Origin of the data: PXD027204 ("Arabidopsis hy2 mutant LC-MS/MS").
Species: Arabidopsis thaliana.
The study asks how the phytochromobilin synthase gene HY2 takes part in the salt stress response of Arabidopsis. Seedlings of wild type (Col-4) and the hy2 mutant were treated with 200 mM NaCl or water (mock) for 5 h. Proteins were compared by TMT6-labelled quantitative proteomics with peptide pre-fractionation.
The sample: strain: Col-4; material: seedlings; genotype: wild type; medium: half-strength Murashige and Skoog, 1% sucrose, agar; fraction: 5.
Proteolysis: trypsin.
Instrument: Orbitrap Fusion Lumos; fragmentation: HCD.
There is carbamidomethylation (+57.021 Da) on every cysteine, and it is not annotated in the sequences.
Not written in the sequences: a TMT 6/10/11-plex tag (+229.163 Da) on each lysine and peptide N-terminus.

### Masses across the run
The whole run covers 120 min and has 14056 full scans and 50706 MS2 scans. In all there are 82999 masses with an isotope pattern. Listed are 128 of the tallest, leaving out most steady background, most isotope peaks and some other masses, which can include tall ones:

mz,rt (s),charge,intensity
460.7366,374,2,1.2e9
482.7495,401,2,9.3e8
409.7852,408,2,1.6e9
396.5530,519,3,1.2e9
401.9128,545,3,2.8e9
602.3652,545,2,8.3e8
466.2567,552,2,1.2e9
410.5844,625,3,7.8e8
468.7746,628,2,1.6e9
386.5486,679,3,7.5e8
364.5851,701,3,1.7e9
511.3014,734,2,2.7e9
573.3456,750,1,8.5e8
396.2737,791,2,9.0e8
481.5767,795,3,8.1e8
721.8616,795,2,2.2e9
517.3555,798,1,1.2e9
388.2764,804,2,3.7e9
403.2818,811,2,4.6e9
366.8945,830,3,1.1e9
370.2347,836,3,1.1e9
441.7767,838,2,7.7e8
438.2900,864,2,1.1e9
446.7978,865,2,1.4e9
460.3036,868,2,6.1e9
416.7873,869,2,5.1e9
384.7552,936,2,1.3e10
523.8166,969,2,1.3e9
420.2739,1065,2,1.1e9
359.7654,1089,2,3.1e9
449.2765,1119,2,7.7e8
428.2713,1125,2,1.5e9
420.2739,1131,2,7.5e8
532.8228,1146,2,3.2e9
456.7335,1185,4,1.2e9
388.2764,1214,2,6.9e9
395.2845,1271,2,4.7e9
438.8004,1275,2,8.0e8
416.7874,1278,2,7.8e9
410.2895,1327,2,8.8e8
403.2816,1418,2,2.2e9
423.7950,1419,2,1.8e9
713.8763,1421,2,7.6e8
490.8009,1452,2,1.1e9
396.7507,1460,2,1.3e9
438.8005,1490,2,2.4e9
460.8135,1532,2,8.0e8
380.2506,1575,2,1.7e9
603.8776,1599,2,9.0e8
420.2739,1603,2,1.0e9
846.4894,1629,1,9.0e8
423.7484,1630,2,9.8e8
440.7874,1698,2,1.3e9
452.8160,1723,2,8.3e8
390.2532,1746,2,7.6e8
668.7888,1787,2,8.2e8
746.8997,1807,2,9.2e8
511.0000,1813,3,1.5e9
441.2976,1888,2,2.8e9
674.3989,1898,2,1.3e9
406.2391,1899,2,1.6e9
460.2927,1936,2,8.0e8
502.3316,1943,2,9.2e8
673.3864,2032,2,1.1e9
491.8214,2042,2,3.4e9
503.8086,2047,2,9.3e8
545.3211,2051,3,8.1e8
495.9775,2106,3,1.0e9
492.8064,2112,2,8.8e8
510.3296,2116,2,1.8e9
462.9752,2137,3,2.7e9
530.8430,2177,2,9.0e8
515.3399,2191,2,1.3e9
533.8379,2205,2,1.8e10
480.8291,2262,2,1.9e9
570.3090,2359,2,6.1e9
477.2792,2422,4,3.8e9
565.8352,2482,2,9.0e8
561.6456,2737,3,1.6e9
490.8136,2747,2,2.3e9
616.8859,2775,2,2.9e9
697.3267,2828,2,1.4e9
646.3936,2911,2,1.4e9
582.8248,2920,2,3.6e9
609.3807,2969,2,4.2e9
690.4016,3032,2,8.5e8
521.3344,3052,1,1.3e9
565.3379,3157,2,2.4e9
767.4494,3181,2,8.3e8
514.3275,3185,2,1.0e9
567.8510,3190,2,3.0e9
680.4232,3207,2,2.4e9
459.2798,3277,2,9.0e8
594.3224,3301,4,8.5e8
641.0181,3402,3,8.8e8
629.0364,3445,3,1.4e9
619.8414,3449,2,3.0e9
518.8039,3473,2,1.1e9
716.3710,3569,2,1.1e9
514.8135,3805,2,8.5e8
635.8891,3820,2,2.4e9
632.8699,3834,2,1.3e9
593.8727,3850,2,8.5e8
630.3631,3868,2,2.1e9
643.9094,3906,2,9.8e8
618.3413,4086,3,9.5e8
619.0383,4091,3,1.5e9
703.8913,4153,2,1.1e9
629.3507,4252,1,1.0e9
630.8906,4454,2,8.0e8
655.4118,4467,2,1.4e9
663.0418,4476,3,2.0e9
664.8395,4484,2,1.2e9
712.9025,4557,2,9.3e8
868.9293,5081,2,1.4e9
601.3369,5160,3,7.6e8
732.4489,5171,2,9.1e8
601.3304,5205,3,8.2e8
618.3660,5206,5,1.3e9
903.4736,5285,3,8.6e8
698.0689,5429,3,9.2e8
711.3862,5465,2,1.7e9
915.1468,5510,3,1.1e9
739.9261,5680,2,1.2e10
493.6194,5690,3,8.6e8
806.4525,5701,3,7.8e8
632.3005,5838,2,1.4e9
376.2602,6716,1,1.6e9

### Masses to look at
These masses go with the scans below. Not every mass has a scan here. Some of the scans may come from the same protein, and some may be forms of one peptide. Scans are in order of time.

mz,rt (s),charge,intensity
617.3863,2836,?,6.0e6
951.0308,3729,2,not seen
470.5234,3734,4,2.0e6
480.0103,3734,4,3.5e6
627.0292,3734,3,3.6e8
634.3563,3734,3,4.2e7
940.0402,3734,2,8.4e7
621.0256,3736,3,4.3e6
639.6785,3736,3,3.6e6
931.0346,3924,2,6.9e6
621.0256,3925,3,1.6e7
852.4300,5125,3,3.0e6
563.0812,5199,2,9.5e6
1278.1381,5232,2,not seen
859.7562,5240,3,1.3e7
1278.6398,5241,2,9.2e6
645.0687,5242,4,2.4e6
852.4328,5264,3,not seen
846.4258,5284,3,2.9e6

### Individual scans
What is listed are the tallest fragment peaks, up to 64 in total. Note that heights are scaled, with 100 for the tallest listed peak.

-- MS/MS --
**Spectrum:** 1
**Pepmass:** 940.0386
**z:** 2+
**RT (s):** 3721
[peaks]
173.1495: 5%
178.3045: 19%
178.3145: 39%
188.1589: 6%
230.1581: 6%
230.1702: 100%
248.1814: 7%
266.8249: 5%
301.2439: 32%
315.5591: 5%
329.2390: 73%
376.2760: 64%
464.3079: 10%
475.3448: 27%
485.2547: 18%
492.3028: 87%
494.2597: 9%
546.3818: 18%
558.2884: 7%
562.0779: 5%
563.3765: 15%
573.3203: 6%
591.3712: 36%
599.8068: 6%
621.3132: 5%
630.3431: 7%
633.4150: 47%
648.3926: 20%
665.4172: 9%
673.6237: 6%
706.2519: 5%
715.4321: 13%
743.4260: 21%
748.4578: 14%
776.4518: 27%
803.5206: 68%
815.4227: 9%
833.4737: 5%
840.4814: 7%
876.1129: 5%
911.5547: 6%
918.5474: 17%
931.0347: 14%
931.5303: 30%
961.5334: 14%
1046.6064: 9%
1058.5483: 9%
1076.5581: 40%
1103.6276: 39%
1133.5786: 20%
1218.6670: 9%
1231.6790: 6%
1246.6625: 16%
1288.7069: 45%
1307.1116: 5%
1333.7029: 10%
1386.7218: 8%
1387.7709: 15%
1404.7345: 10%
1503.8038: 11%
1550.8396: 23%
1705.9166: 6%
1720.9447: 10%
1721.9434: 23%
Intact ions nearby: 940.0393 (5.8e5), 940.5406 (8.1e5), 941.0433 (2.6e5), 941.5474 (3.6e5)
Proposed sequence: VYVGQGQDGISAVK (prob. 99%)
Peak identities: 376.2760 is y1, 475.3448 is y2, 546.3818 is y3, 633.4150 is y4, 803.5206 is y6, 918.5474 is y7, 1046.6064 is y8, 1103.6276 is y9, 1231.6790 is y10, 1288.7069 is y11, 1387.7709 is y12, 1550.8396 is y13, 329.2390 is b1, 492.3028 is b2, 591.3712 is b3, 648.3926 is b4, 776.4518 is b5, 833.4737 is b6, 961.5334 is b7, 1076.5581 is b8, 1133.5786 is b9, 1246.6625 is b10, 1333.7029 is b11, 1404.7345 is b12, 1503.8038 is b13, 1058.5483 is b8-H2O, 1386.7218 is b12-H2O, 301.2439 is a1, 464.3079 is a2, 563.3765 is a3, 748.4578 is a5, 1218.6670 is a10, 931.0347 is precursor-H2O++, 931.5303 is precursor-NH3++, 230.1702 is cleaved tag

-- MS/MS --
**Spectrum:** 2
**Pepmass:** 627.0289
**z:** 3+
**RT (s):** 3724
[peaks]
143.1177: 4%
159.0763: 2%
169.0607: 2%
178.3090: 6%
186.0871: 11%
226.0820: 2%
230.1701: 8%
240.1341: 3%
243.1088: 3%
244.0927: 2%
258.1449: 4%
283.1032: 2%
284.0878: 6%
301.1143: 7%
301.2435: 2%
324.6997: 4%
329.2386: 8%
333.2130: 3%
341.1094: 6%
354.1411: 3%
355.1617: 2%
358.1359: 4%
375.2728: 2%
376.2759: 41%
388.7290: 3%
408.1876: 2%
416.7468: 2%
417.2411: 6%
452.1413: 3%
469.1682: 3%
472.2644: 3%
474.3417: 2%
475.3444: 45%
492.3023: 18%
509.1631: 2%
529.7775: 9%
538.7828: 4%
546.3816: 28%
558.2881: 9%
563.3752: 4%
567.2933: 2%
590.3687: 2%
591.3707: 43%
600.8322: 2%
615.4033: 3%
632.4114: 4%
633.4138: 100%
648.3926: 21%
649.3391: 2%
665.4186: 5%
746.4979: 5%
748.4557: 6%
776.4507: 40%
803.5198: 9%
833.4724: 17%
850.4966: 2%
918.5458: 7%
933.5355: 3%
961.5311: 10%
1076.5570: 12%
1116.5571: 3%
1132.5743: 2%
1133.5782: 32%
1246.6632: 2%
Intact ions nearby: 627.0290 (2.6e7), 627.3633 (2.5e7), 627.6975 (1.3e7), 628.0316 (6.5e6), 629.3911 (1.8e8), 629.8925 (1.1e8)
The same neutral mass as scan 1, at another charge and at about the same time. The peaks in common include scan 1's b9, b10, y1, y2, y3, y4, y6 and y7.
Proposed sequence: VYVGQGQDGISAVK (prob. 99%)
Peak identities: 376.2759 is y1, 475.3444 is y2, 546.3816 is y3, 633.4138 is y4, 746.4979 is y5, 803.5198 is y6, 918.5458 is y7, 329.2386 is b1, 492.3023 is b2, 591.3707 is b3, 648.3926 is b4, 776.4507 is b5, 833.4724 is b6, 961.5311 is b7, 1076.5570 is b8, 1133.5782 is b9, 1246.6632 is b10, 615.4033 is y4-H2O, 1116.5571 is b9-NH3, 301.2435 is a1, 563.3752 is a3, 748.4557 is a5, 933.5355 is a7, 159.0763 is internal-SA, 186.0871 is internal-GQ, 240.1341 is internal-GIS-H2O, 243.1088 is internal-GQG, 244.0927 is internal-QD, 258.1449 is internal-GIS, 301.1143 is internal-GQD, 358.1359 is internal-GQDG, 230.1701 is cleaved tag

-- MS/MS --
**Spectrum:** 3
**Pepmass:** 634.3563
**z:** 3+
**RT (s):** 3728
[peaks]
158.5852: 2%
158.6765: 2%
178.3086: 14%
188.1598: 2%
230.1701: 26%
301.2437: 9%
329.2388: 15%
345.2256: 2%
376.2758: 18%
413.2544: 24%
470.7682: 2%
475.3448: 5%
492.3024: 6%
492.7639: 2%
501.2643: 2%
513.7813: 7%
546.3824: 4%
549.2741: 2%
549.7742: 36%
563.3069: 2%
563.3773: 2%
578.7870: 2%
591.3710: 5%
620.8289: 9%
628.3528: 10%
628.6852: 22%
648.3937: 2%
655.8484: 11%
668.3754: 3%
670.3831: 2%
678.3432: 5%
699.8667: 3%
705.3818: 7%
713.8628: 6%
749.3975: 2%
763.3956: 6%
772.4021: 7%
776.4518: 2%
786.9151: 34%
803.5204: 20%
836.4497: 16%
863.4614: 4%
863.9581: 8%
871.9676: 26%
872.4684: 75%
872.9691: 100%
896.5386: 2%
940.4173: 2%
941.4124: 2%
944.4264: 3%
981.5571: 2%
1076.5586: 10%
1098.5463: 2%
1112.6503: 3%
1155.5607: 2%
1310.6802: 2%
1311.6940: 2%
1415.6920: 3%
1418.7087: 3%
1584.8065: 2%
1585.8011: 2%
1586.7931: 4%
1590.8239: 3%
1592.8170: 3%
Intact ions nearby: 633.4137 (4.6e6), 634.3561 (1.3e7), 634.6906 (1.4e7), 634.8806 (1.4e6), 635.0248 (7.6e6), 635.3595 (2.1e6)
Against scan 2, the neutral mass is about 21.98 Da heavier. Shared peaks include scan 2's b2, b3, b4, b5, y1, y2, y3 and y6. Shifted by that mass: scan 2's b8 to 1098.5463, b9 to 1155.5607.
Proposed sequence: VYVGQGQDGISAVK + a sodium ion in place of a proton (+21.982 Da) (site open) (prob. 90%)
Peak identities: 376.2758 is y1, 475.3448 is y2, 546.3824 is y3, 803.5204 is y6, 470.7682 is y7++, 563.3069 is y9++, 1310.6802 is y11, 655.8484 is y11++, 705.3818 is y12++, 786.9151 is y13++, 329.2388 is b1, 492.3024 is b2, 591.3710 is b3, 648.3937 is b4, 776.4518 is b5, 1098.5463 is b8, 1155.5607 is b9, 301.2437 is a1, 563.3773 is a3, 628.3528 is precursor-H2O+++, 628.6852 is precursor-NH3+++, 230.1701 is cleaved tag, 1311.6940 is y11 13C

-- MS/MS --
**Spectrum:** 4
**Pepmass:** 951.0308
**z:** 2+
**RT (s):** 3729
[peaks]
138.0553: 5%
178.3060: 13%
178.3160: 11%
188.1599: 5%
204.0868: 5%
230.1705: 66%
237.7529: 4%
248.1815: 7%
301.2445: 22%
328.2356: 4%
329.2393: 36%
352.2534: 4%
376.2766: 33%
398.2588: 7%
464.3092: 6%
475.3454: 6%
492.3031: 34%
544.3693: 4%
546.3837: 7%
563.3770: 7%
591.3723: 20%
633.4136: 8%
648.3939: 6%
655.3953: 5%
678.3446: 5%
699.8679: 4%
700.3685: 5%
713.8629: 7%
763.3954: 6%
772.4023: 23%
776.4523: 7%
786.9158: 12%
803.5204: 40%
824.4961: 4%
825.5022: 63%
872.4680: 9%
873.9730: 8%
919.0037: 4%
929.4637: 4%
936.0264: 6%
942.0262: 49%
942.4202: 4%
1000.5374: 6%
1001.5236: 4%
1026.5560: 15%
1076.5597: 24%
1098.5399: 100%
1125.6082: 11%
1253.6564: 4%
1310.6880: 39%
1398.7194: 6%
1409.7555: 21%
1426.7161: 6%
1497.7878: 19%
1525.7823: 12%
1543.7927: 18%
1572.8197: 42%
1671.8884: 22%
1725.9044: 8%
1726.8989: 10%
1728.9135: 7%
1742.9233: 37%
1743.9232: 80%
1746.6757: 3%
The same neutral mass as scan 3, in a different charge state and at about the same time. Recurring here: that scan's b5, b8, y1, y2, y3, y6, y11 and y13++.
Proposed sequence: VYVGQGQDGISAVK with a sodium ion in place of a proton (+21.982 Da) (unlocalised) (prob. 90%)
Peak identities: 376.2766 is y1, 475.3454 is y2, 546.3837 is y3, 633.4136 is y4, 803.5204 is y6, 1125.6082 is y9, 1310.6880 is y11, 1409.7555 is y12, 1572.8197 is y13, 786.9158 is y13++, 329.2393 is b1, 492.3031 is b2, 591.3723 is b3, 648.3939 is b4, 776.4523 is b5, 1098.5399 is b8, 1426.7161 is b12, 1525.7823 is b13, 301.2445 is a1, 464.3092 is a2, 563.3770 is a3, 1398.7194 is a12, 1497.7878 is a13, 942.0262 is precursor-H2O++, 230.1705 is cleaved tag

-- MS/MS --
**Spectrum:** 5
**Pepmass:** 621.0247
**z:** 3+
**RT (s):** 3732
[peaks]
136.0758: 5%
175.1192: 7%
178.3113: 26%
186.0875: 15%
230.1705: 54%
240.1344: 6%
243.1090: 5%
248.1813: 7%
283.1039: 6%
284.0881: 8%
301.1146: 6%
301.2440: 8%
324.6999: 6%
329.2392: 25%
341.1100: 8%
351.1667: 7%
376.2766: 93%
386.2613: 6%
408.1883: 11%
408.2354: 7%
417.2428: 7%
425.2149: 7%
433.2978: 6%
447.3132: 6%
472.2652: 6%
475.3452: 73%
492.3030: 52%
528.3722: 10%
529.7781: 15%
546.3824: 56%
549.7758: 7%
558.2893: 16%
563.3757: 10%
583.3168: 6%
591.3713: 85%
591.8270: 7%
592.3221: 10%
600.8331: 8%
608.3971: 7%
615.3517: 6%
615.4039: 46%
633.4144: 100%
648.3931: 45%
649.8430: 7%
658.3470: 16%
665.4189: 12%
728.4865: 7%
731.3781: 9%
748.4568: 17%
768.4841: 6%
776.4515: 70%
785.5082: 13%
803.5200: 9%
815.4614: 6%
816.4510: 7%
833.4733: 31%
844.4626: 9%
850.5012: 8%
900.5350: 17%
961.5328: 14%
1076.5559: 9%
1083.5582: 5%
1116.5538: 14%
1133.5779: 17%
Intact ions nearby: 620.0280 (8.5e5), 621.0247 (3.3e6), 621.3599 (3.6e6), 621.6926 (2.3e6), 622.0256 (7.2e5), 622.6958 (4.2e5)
Compared with scan 1, this peptide measures about 18.01 Da lighter. Shared peaks include scan 1's b5, b6, b7, b8, b9, y1, y2 and y3. Shifted by that mass: scan 1's y4 to 615.4039, y6 to 785.5082, y7 to 900.5350.
Proposed sequence: VYVGQGQDGIS(-h2o)AVK (prob. 75%); VYVGQGQD(-h2o)GISAVK (prob. 10%)
Localization is not certain.
Peak identities (best match): 376.2766 is y1, 475.3452 is y2, 546.3824 is y3, 615.4039 is y4, 728.4865 is y5, 785.5082 is y6, 900.5350 is y7, 329.2392 is b1, 492.3030 is b2, 591.3713 is b3, 648.3931 is b4, 776.4515 is b5, 833.4733 is b6, 961.5328 is b7, 1076.5559 is b8, 1133.5779 is b9, 528.3722 is y3-H2O, 768.4841 is y6-NH3, 815.4614 is b6-H2O, 816.4510 is b6-NH3, 1116.5538 is b9-NH3, 301.2440 is a1, 563.3757 is a3, 748.4568 is a5, 615.3517 is precursor-NH3+++, 186.0875 is internal-GQ, 240.1344 is internal-GIS(-h2o), 243.1090 is internal-GQG, 301.1146 is internal-GQD, 136.0758 is imm. Y, 230.1705 is cleaved tag

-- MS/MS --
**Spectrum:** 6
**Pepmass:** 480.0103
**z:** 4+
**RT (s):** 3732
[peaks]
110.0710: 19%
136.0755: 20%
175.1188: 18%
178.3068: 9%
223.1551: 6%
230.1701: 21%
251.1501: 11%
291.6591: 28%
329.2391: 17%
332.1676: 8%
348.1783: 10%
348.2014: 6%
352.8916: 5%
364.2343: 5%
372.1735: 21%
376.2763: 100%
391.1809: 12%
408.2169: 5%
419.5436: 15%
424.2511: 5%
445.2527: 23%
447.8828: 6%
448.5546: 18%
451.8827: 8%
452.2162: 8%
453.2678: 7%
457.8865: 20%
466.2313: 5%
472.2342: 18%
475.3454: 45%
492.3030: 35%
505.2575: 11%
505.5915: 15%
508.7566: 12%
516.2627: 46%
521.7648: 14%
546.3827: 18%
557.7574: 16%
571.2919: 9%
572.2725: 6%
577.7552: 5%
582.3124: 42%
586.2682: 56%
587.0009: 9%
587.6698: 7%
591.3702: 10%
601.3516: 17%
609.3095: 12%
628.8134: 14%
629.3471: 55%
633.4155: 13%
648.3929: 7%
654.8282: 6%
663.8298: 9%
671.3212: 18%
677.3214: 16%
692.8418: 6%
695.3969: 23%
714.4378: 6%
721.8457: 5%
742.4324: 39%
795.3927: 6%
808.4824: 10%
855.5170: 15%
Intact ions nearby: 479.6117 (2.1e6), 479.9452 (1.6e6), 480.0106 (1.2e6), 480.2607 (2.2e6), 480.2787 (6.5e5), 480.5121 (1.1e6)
Relative to scan 2, this peptide measures about 37.95 Da heavier. The peaks in common include that scan's b1, b2, b3, b4, y1, y2, y3 and y4.
Proposed sequence: VYVGQGQDGISAVK and a calcium ion in place of two protons (+37.947 Da), position not fixed by the fragments (prob. 90%)
Peak identities: 376.2763 is y1, 475.3454 is y2, 546.3827 is y3, 633.4155 is y4, 571.2919 is y9++, 663.8298 is y11++, 329.2391 is b1, 492.3030 is b2, 591.3702 is b3, 648.3929 is b4, 654.8282 is y11-H2O++, 136.0755 is imm. Y, 230.1701 is cleaved tag

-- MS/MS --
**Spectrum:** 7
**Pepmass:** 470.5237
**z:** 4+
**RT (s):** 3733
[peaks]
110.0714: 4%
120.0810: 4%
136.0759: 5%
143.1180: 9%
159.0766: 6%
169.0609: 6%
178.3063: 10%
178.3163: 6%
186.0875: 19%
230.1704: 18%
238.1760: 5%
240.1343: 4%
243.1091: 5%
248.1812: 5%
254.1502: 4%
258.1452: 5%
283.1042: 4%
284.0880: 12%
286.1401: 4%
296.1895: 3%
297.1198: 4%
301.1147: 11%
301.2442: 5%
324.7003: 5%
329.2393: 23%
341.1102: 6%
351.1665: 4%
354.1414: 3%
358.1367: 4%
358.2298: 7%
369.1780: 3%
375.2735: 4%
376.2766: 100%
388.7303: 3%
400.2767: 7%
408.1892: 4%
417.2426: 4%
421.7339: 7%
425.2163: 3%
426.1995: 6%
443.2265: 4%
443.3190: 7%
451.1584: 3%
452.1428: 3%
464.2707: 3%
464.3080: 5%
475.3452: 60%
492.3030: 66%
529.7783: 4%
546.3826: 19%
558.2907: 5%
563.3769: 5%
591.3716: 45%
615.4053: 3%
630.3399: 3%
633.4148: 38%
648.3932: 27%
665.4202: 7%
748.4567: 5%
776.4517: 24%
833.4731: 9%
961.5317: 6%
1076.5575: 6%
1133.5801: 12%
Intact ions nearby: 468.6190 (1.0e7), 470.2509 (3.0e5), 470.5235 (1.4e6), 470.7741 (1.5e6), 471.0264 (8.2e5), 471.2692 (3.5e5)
The same neutral mass as scan 2, in a different charge state and at about the same time. The peaks in common include scan 2's b6, b7, b8, b9, y1, y2, y3 and y4.
Proposed sequence: VYVGQGQDGISAVK (prob. 99%)
Peak identities: 376.2766 is y1, 475.3452 is y2, 238.1760 is y2++, 546.3826 is y3, 633.4148 is y4, 329.2393 is b1, 492.3030 is b2, 591.3716 is b3, 648.3932 is b4, 776.4517 is b5, 833.4731 is b6, 961.5317 is b7, 1076.5575 is b8, 1133.5801 is b9, 615.4053 is y4-H2O, 301.2442 is a1, 464.3080 is a2, 563.3769 is a3, 748.4567 is a5, 159.0766 is internal-SA, 186.0875 is internal-GQ, 240.1343 is internal-GIS-H2O, 243.1091 is internal-GQG, 258.1452 is internal-GIS, 286.1401 is internal-DGI, 301.1147 is internal-GQD, 358.1367 is internal-GQDG, 136.0759 is imm. Y, 230.1704 is cleaved tag

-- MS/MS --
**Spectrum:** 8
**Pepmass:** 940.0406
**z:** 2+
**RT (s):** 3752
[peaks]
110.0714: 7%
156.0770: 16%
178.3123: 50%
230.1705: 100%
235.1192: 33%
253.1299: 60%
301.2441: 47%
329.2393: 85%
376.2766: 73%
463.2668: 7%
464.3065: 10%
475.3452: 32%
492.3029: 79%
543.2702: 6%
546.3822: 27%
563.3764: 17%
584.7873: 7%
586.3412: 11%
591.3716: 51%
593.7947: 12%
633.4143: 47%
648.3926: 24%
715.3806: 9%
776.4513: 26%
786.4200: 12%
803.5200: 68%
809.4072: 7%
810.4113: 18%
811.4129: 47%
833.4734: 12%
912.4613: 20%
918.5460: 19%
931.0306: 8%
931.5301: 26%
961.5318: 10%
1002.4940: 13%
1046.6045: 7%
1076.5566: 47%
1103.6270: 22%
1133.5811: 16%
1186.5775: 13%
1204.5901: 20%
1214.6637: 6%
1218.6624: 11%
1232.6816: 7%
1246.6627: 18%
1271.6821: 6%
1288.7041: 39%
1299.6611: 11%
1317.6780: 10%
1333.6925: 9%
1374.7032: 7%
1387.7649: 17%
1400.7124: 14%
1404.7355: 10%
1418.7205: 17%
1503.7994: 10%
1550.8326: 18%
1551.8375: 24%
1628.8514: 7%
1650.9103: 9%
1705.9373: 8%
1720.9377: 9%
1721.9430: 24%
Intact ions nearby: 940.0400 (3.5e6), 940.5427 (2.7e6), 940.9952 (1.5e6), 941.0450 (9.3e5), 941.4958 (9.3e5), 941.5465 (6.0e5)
The same neutral mass as scan 7, at another charge and at about the same time. Shared peaks include scan 7's b6, b7, b8, b9, y1, y2, y3 and y4.
Proposed sequence: VYVGQGQDGISAVK (prob. 99%)
Peak identities: 376.2766 is y1, 475.3452 is y2, 546.3822 is y3, 633.4143 is y4, 803.5200 is y6, 918.5460 is y7, 1046.6045 is y8, 1103.6270 is y9, 1288.7041 is y11, 1387.7649 is y12, 1550.8326 is y13, 329.2393 is b1, 492.3029 is b2, 591.3716 is b3, 648.3926 is b4, 776.4513 is b5, 833.4734 is b6, 961.5318 is b7, 1076.5566 is b8, 1133.5811 is b9, 1246.6627 is b10, 1333.6925 is b11, 1404.7355 is b12, 1503.7994 is b13, 1214.6637 is y10-NH3, 1271.6821 is y11-NH3, 301.2441 is a1, 464.3065 is a2, 563.3764 is a3, 1218.6624 is a10, 931.0306 is precursor-H2O++, 931.5301 is precursor-NH3++, 230.1705 is cleaved tag, 1551.8375 is y13 13C

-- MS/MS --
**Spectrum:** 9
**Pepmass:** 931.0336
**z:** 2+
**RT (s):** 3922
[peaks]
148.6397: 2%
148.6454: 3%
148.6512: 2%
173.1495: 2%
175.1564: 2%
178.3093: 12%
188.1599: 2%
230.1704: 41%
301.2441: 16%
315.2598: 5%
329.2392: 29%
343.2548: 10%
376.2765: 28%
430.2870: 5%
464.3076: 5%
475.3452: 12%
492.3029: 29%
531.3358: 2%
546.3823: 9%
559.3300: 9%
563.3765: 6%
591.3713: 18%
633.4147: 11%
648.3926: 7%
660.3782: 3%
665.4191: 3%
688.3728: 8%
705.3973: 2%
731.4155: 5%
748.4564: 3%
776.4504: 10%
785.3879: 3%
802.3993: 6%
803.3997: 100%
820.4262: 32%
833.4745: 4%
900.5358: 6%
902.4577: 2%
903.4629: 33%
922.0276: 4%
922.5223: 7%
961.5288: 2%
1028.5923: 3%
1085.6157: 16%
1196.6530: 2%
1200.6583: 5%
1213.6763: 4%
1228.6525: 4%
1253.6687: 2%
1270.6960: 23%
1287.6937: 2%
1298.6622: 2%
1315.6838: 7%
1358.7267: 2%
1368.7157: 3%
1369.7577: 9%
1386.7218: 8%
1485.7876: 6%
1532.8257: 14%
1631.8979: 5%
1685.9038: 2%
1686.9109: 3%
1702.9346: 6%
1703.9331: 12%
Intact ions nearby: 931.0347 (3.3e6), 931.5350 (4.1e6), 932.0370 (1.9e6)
Compared with scan 1, the neutral mass is about 18.01 Da lighter. Shared peaks include scan 1's b4, b5, b6, b7, y1, y2, y3 and y4. Shifted by that mass: that scan's b10 to 1228.6525, b11 to 1315.6838, b12 to 1386.7218, b13 to 1485.7876, y7 to 900.5358.
Proposed sequence: VYVGQGQD(-h2o)GISAVK (prob. 85%)
Peak identities: 376.2765 is y1, 475.3452 is y2, 546.3823 is y3, 633.4147 is y4, 900.5358 is y7, 1028.5923 is y8, 1085.6157 is y9, 1213.6763 is y10, 1270.6960 is y11, 1369.7577 is y12, 1532.8257 is y13, 329.2392 is b1, 492.3029 is b2, 591.3713 is b3, 648.3926 is b4, 776.4504 is b5, 833.4745 is b6, 961.5288 is b7, 1228.6525 is b10, 1315.6838 is b11, 1386.7218 is b12, 1485.7876 is b13, 1196.6530 is y10-NH3, 1253.6687 is y11-NH3, 1298.6622 is b11-NH3, 1368.7157 is b12-H2O, 301.2441 is a1, 464.3076 is a2, 563.3765 is a3, 748.4564 is a5, 1200.6583 is a10, 1287.6937 is a11, 1358.7267 is a12, 922.0276 is precursor-H2O++, 922.5223 is precursor-NH3++, 230.1704 is cleaved tag

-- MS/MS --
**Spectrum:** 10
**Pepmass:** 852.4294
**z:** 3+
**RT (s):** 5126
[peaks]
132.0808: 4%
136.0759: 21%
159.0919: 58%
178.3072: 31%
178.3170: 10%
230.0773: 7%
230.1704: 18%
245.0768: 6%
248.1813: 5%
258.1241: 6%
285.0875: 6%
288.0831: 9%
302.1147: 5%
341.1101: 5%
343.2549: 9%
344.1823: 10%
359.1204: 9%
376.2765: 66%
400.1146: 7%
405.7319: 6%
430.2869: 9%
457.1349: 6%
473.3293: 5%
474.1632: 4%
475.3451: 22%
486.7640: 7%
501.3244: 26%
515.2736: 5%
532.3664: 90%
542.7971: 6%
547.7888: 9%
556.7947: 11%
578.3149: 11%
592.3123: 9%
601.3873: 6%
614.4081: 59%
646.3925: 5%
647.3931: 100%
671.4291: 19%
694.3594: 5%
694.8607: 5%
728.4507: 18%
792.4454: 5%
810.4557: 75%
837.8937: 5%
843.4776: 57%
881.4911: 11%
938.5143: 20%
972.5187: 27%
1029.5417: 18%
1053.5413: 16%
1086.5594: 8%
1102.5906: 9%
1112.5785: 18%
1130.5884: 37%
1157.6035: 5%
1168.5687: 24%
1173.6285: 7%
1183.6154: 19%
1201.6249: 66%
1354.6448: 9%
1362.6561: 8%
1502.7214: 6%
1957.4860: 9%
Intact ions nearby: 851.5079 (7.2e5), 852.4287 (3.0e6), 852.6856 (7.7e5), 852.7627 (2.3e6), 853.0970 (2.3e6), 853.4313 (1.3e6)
Proposed sequence: LSAIGGDEGTAWDDGAYDGVK (prob. 99%)
Peak identities: 376.2765 is y1, 475.3451 is y2, 532.3664 is y3, 647.3931 is y4, 810.4557 is y5, 405.7319 is y5++, 881.4911 is y6, 938.5143 is y7, 1053.5413 is y8, 1168.5687 is y9, 1354.6448 is y10, 343.2549 is b1, 430.2869 is b2, 501.3244 is b3, 614.4081 is b4, 671.4291 is b5, 728.4507 is b6, 843.4776 is b7, 972.5187 is b8, 1029.5417 is b9, 1130.5884 is b10, 1201.6249 is b11, 1502.7214 is b13, 792.4454 is y5-H2O, 1112.5785 is b10-H2O, 1183.6154 is b11-H2O, 473.3293 is a3, 1102.5906 is a10, 1173.6285 is a11, 230.0773 is internal-GGD, 245.0768 is internal-DE, 258.1241 is internal-AW, 288.0831 is internal-DDG, 302.1147 is internal-WD, 359.1204 is internal-GGDE, 474.1632 is internal-WDDG, 136.0759 is imm. Y, 159.0919 is imm. W, 230.1704 is cleaved tag

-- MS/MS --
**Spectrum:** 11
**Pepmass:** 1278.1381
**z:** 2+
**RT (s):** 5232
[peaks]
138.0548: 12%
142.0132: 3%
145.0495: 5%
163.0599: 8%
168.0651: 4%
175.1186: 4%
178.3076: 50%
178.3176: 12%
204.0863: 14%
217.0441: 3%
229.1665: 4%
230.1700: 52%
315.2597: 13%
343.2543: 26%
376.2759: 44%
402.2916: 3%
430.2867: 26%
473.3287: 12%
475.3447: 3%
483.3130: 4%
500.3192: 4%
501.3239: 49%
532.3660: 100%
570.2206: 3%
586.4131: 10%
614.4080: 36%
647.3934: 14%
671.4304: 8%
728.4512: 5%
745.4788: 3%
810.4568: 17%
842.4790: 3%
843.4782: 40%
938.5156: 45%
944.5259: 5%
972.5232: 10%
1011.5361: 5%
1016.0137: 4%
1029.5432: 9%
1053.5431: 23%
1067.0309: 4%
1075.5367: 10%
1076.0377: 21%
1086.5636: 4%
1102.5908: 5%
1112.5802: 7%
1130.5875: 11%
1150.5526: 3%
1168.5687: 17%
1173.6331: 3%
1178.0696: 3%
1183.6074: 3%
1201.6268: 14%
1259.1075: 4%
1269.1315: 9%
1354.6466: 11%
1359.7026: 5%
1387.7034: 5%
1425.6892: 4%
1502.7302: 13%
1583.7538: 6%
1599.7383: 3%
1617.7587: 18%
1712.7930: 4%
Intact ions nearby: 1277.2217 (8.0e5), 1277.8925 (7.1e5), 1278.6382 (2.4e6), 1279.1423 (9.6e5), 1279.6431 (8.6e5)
Same neutral mass as scan 10, at another charge, but 2 min later. Recurring here: that scan's y2, y3, y4, y5, y7, y8, y9 and y10.
Proposed sequence: LSAIGGDEGTAWDDGAYDGVK (prob. 99%)
Peak identities: 376.2759 is y1, 475.3447 is y2, 532.3660 is y3, 647.3934 is y4, 810.4568 is y5, 938.5156 is y7, 1053.5431 is y8, 1168.5687 is y9, 1354.6466 is y10, 1425.6892 is y11, 1583.7538 is y13, 1712.7930 is y14, 343.2543 is b1, 430.2867 is b2, 501.3239 is b3, 614.4080 is b4, 671.4304 is b5, 728.4512 is b6, 843.4782 is b7, 972.5232 is b8, 1029.5432 is b9, 1130.5875 is b10, 1201.6268 is b11, 1387.7034 is b12, 1502.7302 is b13, 1617.7587 is b14, 1150.5526 is y9-H2O, 483.3130 is b3-H2O, 1011.5361 is b9-H2O, 1112.5802 is b10-H2O, 1183.6074 is b11-H2O, 1599.7383 is b14-H2O, 315.2597 is a1, 402.2916 is a2, 473.3287 is a3, 586.4131 is a4, 944.5259 is a8, 1102.5908 is a10, 1173.6331 is a11, 1359.7026 is a12, 1269.1315 is precursor-H2O++, 230.1700 is cleaved tag

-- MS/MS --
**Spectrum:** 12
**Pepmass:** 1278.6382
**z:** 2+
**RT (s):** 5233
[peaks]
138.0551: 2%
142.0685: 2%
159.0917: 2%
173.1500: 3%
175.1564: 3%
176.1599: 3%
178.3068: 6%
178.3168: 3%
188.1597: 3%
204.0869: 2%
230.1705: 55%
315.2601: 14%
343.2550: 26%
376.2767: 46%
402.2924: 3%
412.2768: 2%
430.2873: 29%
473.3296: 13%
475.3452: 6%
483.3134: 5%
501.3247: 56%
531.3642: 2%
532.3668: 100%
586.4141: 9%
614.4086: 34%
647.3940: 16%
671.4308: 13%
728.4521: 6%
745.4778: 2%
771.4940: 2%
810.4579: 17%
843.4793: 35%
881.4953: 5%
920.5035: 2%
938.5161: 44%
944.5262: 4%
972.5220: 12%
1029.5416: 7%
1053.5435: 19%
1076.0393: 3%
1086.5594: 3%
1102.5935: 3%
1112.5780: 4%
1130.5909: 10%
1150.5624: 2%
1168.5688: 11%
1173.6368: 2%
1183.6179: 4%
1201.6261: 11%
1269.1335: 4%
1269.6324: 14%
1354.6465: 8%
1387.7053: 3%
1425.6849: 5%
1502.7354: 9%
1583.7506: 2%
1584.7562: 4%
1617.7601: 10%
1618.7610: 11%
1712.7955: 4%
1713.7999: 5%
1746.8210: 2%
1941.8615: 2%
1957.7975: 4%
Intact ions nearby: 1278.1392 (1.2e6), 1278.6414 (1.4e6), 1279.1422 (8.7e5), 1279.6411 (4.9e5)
Proposed sequence: LSAIGGDEGTAWDDGAYDGVK at M+1 (prob. 99%)
Peak identities: 376.2767 is y1, 475.3452 is y2, 532.3668 is y3, 647.3940 is y4, 810.4579 is y5, 881.4953 is y6, 938.5161 is y7, 1053.5435 is y8, 1168.5688 is y9, 1354.6465 is y10, 1425.6849 is y11, 1583.7506 is y13, 1712.7955 is y14, 1941.8615 is y17, 343.2550 is b1, 430.2873 is b2, 501.3247 is b3, 614.4086 is b4, 671.4308 is b5, 728.4521 is b6, 843.4793 is b7, 972.5220 is b8, 1029.5416 is b9, 1130.5909 is b10, 1201.6261 is b11, 1387.7053 is b12, 1502.7354 is b13, 1617.7601 is b14, 920.5035 is y7-H2O, 1150.5624 is y9-H2O, 412.2768 is b2-H2O, 483.3134 is b3-H2O, 1112.5780 is b10-H2O, 1183.6179 is b11-H2O, 315.2601 is a1, 402.2924 is a2, 473.3296 is a3, 586.4141 is a4, 944.5262 is a8, 1102.5935 is a10, 1173.6368 is a11, 1269.1335 is precursor-H2O++, 1269.6324 is precursor-NH3++, 159.0917 is imm. W, 230.1705 is cleaved tag, 1584.7562 is y13 13C, 1618.7610 is b14 13C, 1713.7999 is y14 13C

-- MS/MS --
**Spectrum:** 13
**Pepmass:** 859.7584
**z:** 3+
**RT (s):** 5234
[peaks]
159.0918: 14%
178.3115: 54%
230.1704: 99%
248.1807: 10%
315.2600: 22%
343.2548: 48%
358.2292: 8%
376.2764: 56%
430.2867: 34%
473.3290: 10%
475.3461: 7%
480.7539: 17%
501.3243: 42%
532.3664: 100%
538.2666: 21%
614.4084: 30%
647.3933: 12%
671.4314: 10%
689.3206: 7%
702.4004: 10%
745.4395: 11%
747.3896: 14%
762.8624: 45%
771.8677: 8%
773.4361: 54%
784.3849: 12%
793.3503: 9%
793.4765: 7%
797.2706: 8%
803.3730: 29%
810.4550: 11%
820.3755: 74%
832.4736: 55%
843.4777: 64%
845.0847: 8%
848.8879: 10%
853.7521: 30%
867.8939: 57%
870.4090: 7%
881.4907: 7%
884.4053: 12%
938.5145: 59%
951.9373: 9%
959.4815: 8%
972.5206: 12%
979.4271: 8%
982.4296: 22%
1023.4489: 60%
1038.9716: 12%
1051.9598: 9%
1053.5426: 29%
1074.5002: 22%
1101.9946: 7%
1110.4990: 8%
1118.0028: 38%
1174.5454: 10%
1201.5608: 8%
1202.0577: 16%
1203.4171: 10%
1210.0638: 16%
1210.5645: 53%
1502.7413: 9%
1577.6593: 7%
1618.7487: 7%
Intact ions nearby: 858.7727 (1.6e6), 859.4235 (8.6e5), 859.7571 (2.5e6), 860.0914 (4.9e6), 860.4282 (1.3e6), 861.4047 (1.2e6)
Relative to scan 10, this peptide measures about 21.99 Da heavier. Recurring here: that scan's y1, y2, y3, y4, y5, y6, y7 and y8.
Proposed sequence: LSAIGGDEGTAWDDGAYDGVK with a sodium ion in place of a proton (+21.982 Da); the site is not settled (prob. 90%)
Peak identities: 376.2764 is y1, 475.3461 is y2, 532.3664 is y3, 647.3933 is y4, 810.4550 is y5, 881.4907 is y6, 938.5145 is y7, 1053.5426 is y8, 803.3730 is y13++, 867.8939 is y14++, 982.4296 is y17++, 1038.9716 is y18++, 1118.0028 is y20++, 343.2548 is b1, 430.2867 is b2, 501.3243 is b3, 614.4084 is b4, 671.4314 is b5, 843.4777 is b7, 972.5206 is b8, 315.2600 is a1, 473.3290 is a3, 853.7521 is precursor-H2O+++, 159.0918 is imm. W, 230.1704 is cleaved tag

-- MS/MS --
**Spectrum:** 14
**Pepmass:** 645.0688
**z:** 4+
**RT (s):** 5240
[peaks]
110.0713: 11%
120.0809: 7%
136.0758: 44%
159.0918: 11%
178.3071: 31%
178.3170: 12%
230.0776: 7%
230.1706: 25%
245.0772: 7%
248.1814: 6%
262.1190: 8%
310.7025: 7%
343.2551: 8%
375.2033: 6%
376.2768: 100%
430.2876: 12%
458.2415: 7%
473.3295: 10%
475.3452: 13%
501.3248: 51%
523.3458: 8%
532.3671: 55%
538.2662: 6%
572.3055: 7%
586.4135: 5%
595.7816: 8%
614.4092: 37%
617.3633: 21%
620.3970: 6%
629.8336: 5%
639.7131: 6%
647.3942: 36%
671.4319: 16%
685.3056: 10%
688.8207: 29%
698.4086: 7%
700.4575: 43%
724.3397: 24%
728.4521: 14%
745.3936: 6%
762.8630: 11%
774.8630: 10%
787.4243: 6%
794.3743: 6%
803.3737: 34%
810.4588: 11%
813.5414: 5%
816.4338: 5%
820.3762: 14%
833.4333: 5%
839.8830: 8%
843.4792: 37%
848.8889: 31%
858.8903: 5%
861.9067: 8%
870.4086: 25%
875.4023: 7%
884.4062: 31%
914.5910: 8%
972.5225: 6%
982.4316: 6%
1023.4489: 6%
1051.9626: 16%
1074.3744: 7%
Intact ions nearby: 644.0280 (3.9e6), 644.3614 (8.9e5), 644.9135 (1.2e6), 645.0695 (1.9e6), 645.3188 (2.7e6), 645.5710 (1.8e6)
The same neutral mass as scan 13, in a different charge state and at about the same time. Recurring here: scan 13's b8, y1, y2, y3, y4, y5, y13++ and y17++.
Proposed sequence: LSAIGGDEGTAWDDGAYDGVK with a sodium ion in place of a proton (+21.982 Da) (unlocalised) (prob. 90%)
Peak identities: 376.2768 is y1, 475.3452 is y2, 532.3671 is y3, 647.3942 is y4, 810.4588 is y5, 595.7816 is y9++, 688.8207 is y10++, 724.3397 is y11++, 774.8630 is y12++, 803.3737 is y13++, 982.4316 is y17++, 343.2551 is b1, 430.2876 is b2, 501.3248 is b3, 614.4092 is b4, 671.4319 is b5, 728.4521 is b6, 843.4792 is b7, 972.5225 is b8, 794.3743 is y13-H2O++, 858.8903 is y14-H2O++, 473.3295 is a3, 586.4135 is a4, 700.4575 is a6, 230.0776 is internal-GGD, 245.0772 is internal-DE, 136.0758 is imm. Y, 159.0918 is imm. W, 230.1706 is cleaved tag

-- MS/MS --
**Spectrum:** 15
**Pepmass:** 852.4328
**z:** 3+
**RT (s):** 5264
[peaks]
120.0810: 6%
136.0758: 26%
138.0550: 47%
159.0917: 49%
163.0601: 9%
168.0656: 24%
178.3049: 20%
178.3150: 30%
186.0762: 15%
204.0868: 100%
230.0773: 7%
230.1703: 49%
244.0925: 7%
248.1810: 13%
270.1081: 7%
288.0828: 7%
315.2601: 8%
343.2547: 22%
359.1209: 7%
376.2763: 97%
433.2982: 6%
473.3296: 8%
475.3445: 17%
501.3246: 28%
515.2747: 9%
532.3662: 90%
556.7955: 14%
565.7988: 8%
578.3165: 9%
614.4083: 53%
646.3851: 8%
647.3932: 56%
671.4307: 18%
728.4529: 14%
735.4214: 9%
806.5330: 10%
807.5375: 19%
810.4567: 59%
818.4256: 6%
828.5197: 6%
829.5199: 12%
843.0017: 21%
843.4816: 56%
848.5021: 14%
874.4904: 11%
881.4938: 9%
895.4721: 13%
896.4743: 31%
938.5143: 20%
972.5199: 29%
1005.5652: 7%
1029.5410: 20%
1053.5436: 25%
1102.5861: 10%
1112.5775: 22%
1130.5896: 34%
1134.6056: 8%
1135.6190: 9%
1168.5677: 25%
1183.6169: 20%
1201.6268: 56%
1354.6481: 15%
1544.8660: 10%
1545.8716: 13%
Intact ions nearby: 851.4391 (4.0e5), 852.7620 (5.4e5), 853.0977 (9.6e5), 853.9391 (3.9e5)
The same precursor as scan 10, but 2 min later. The peaks in common include that scan's y3, y4, y5, y6, y7, y8, y9 and y10.
Proposed sequence: LSAIGGDEGTAWDDGAYDGVK (prob. 99%)
Peak identities: 376.2763 is y1, 475.3445 is y2, 532.3662 is y3, 647.3932 is y4, 810.4567 is y5, 881.4938 is y6, 938.5143 is y7, 1053.5436 is y8, 1168.5677 is y9, 1354.6481 is y10, 343.2547 is b1, 501.3246 is b3, 614.4083 is b4, 671.4307 is b5, 728.4529 is b6, 843.4816 is b7, 972.5199 is b8, 1029.5410 is b9, 1130.5896 is b10, 1201.6268 is b11, 1112.5775 is b10-H2O, 1183.6169 is b11-H2O, 315.2601 is a1, 473.3296 is a3, 230.0773 is internal-GGD, 244.0925 is internal-DGA, 288.0828 is internal-DDG, 359.1209 is internal-GGDE, 136.0758 is imm. Y, 159.0917 is imm. W, 230.1703 is cleaved tag

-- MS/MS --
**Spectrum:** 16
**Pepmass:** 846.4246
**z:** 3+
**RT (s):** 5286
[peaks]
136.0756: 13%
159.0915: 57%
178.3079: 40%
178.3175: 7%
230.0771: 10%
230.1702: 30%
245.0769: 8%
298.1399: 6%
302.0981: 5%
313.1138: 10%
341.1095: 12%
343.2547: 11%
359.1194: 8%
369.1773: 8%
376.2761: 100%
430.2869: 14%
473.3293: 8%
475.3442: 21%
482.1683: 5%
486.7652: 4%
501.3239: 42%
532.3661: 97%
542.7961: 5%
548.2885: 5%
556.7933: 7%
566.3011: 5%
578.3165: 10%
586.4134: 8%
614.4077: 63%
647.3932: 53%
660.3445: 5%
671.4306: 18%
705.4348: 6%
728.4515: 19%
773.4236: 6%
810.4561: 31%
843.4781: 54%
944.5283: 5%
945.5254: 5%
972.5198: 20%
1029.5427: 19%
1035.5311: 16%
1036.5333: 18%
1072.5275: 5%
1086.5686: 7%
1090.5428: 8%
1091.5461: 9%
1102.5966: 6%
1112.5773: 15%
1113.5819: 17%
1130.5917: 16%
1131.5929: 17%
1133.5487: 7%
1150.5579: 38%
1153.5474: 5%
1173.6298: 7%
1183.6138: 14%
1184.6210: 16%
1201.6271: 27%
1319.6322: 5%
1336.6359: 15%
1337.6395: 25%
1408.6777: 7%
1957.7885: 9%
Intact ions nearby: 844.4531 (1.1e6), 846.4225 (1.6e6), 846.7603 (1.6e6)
Against scan 11, the neutral mass is about 18.01 Da lighter. Shared peaks include that scan's b9, b10, b11, y1, y2, y3, y4 and y5. Moved by the same mass: scan 11's y8 to 1035.5311, y9 to 1150.5579, y10 to 1336.6359.
Proposed sequence: LSAIGGDEGTAWDD(-h2o)GAYDGVK (prob. 85%)
Peak identities: 376.2761 is y1, 475.3442 is y2, 532.3661 is y3, 647.3932 is y4, 810.4561 is y5, 1035.5311 is y8, 1150.5579 is y9, 1336.6359 is y10, 343.2547 is b1, 430.2869 is b2, 501.3239 is b3, 614.4077 is b4, 671.4306 is b5, 728.4515 is b6, 843.4781 is b7, 972.5198 is b8, 1029.5427 is b9, 1130.5917 is b10, 1201.6271 is b11, 1112.5773 is b10-H2O, 1183.6138 is b11-H2O, 473.3293 is a3, 586.4134 is a4, 944.5283 is a8, 1102.5966 is a10, 1173.6298 is a11, 230.0771 is internal-GGD, 245.0769 is internal-DE, 302.0981 is internal-GDE, 341.1095 is internal-DD(-h2o)GA, 359.1194 is internal-GGDE, 136.0756 is imm. Y, 159.0915 is imm. W, 230.1702 is cleaved tag, 945.5254 is a8 13C, 1036.5333 is y8 13C, 1113.5819 is b10-H2O 13C, 1131.5929 is b10 13C, 1184.6210 is b11-H2O 13C, 1337.6395 is y10 13C

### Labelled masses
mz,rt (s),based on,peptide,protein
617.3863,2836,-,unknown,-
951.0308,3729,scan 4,VYVGQGQDGISAVK with a sodium ion in place of a proton (+21.982 Da); the site is not settled,JAL33
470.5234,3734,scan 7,VYVGQGQDGISAVK,JAL33
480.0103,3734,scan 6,"VYVGQGQDGISAVK plus a calcium ion in place of two protons (+37.947 Da), site not determined",JAL33
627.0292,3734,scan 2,VYVGQGQDGISAVK,JAL33
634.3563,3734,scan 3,VYVGQGQDGISAVK with a sodium ion in place of a proton (+21.982 Da) (unlocalised),JAL33
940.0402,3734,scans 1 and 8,VYVGQGQDGISAVK,JAL33
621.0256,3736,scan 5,VYVGQGQDGIS(-h2o)AVK (site uncertain),JAL33
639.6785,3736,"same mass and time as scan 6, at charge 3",VYVGQGQDGISAVK with a calcium ion in place of two protons (+37.947 Da) (unlocalised),JAL33
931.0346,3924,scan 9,VYVGQGQD(-h2o)GISAVK,JAL33
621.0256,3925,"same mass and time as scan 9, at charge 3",VYVGQGQD(-h2o)GISAVK,JAL33
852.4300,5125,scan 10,LSAIGGDEGTAWDDGAYDGVK,JAL33
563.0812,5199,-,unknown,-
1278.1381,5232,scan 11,LSAIGGDEGTAWDDGAYDGVK,JAL33
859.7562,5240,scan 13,"LSAIGGDEGTAWDDGAYDGVK, carrying a sodium ion in place of a proton (+21.982 Da) at an undetermined site",JAL33
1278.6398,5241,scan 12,LSAIGGDEGTAWDDGAYDGVK at M+1,JAL33
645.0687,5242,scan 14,LSAIGGDEGTAWDDGAYDGVK + a sodium ion in place of a proton (+21.982 Da) (site open),JAL33
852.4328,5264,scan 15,LSAIGGDEGTAWDDGAYDGVK,JAL33
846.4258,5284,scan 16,LSAIGGDEGTAWDD(-h2o)GAYDGVK,JAL33

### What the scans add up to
- Scans 1, 2, 3, 4, 5, 6, 7, 8, 9, 10, 11, 12, 13, 14, 15 and 16: 2 peptides of Jacalin-related lectin 33 (JAL33, O04311). These scans cover residues 157-177 and 179-192 of its 300 residues.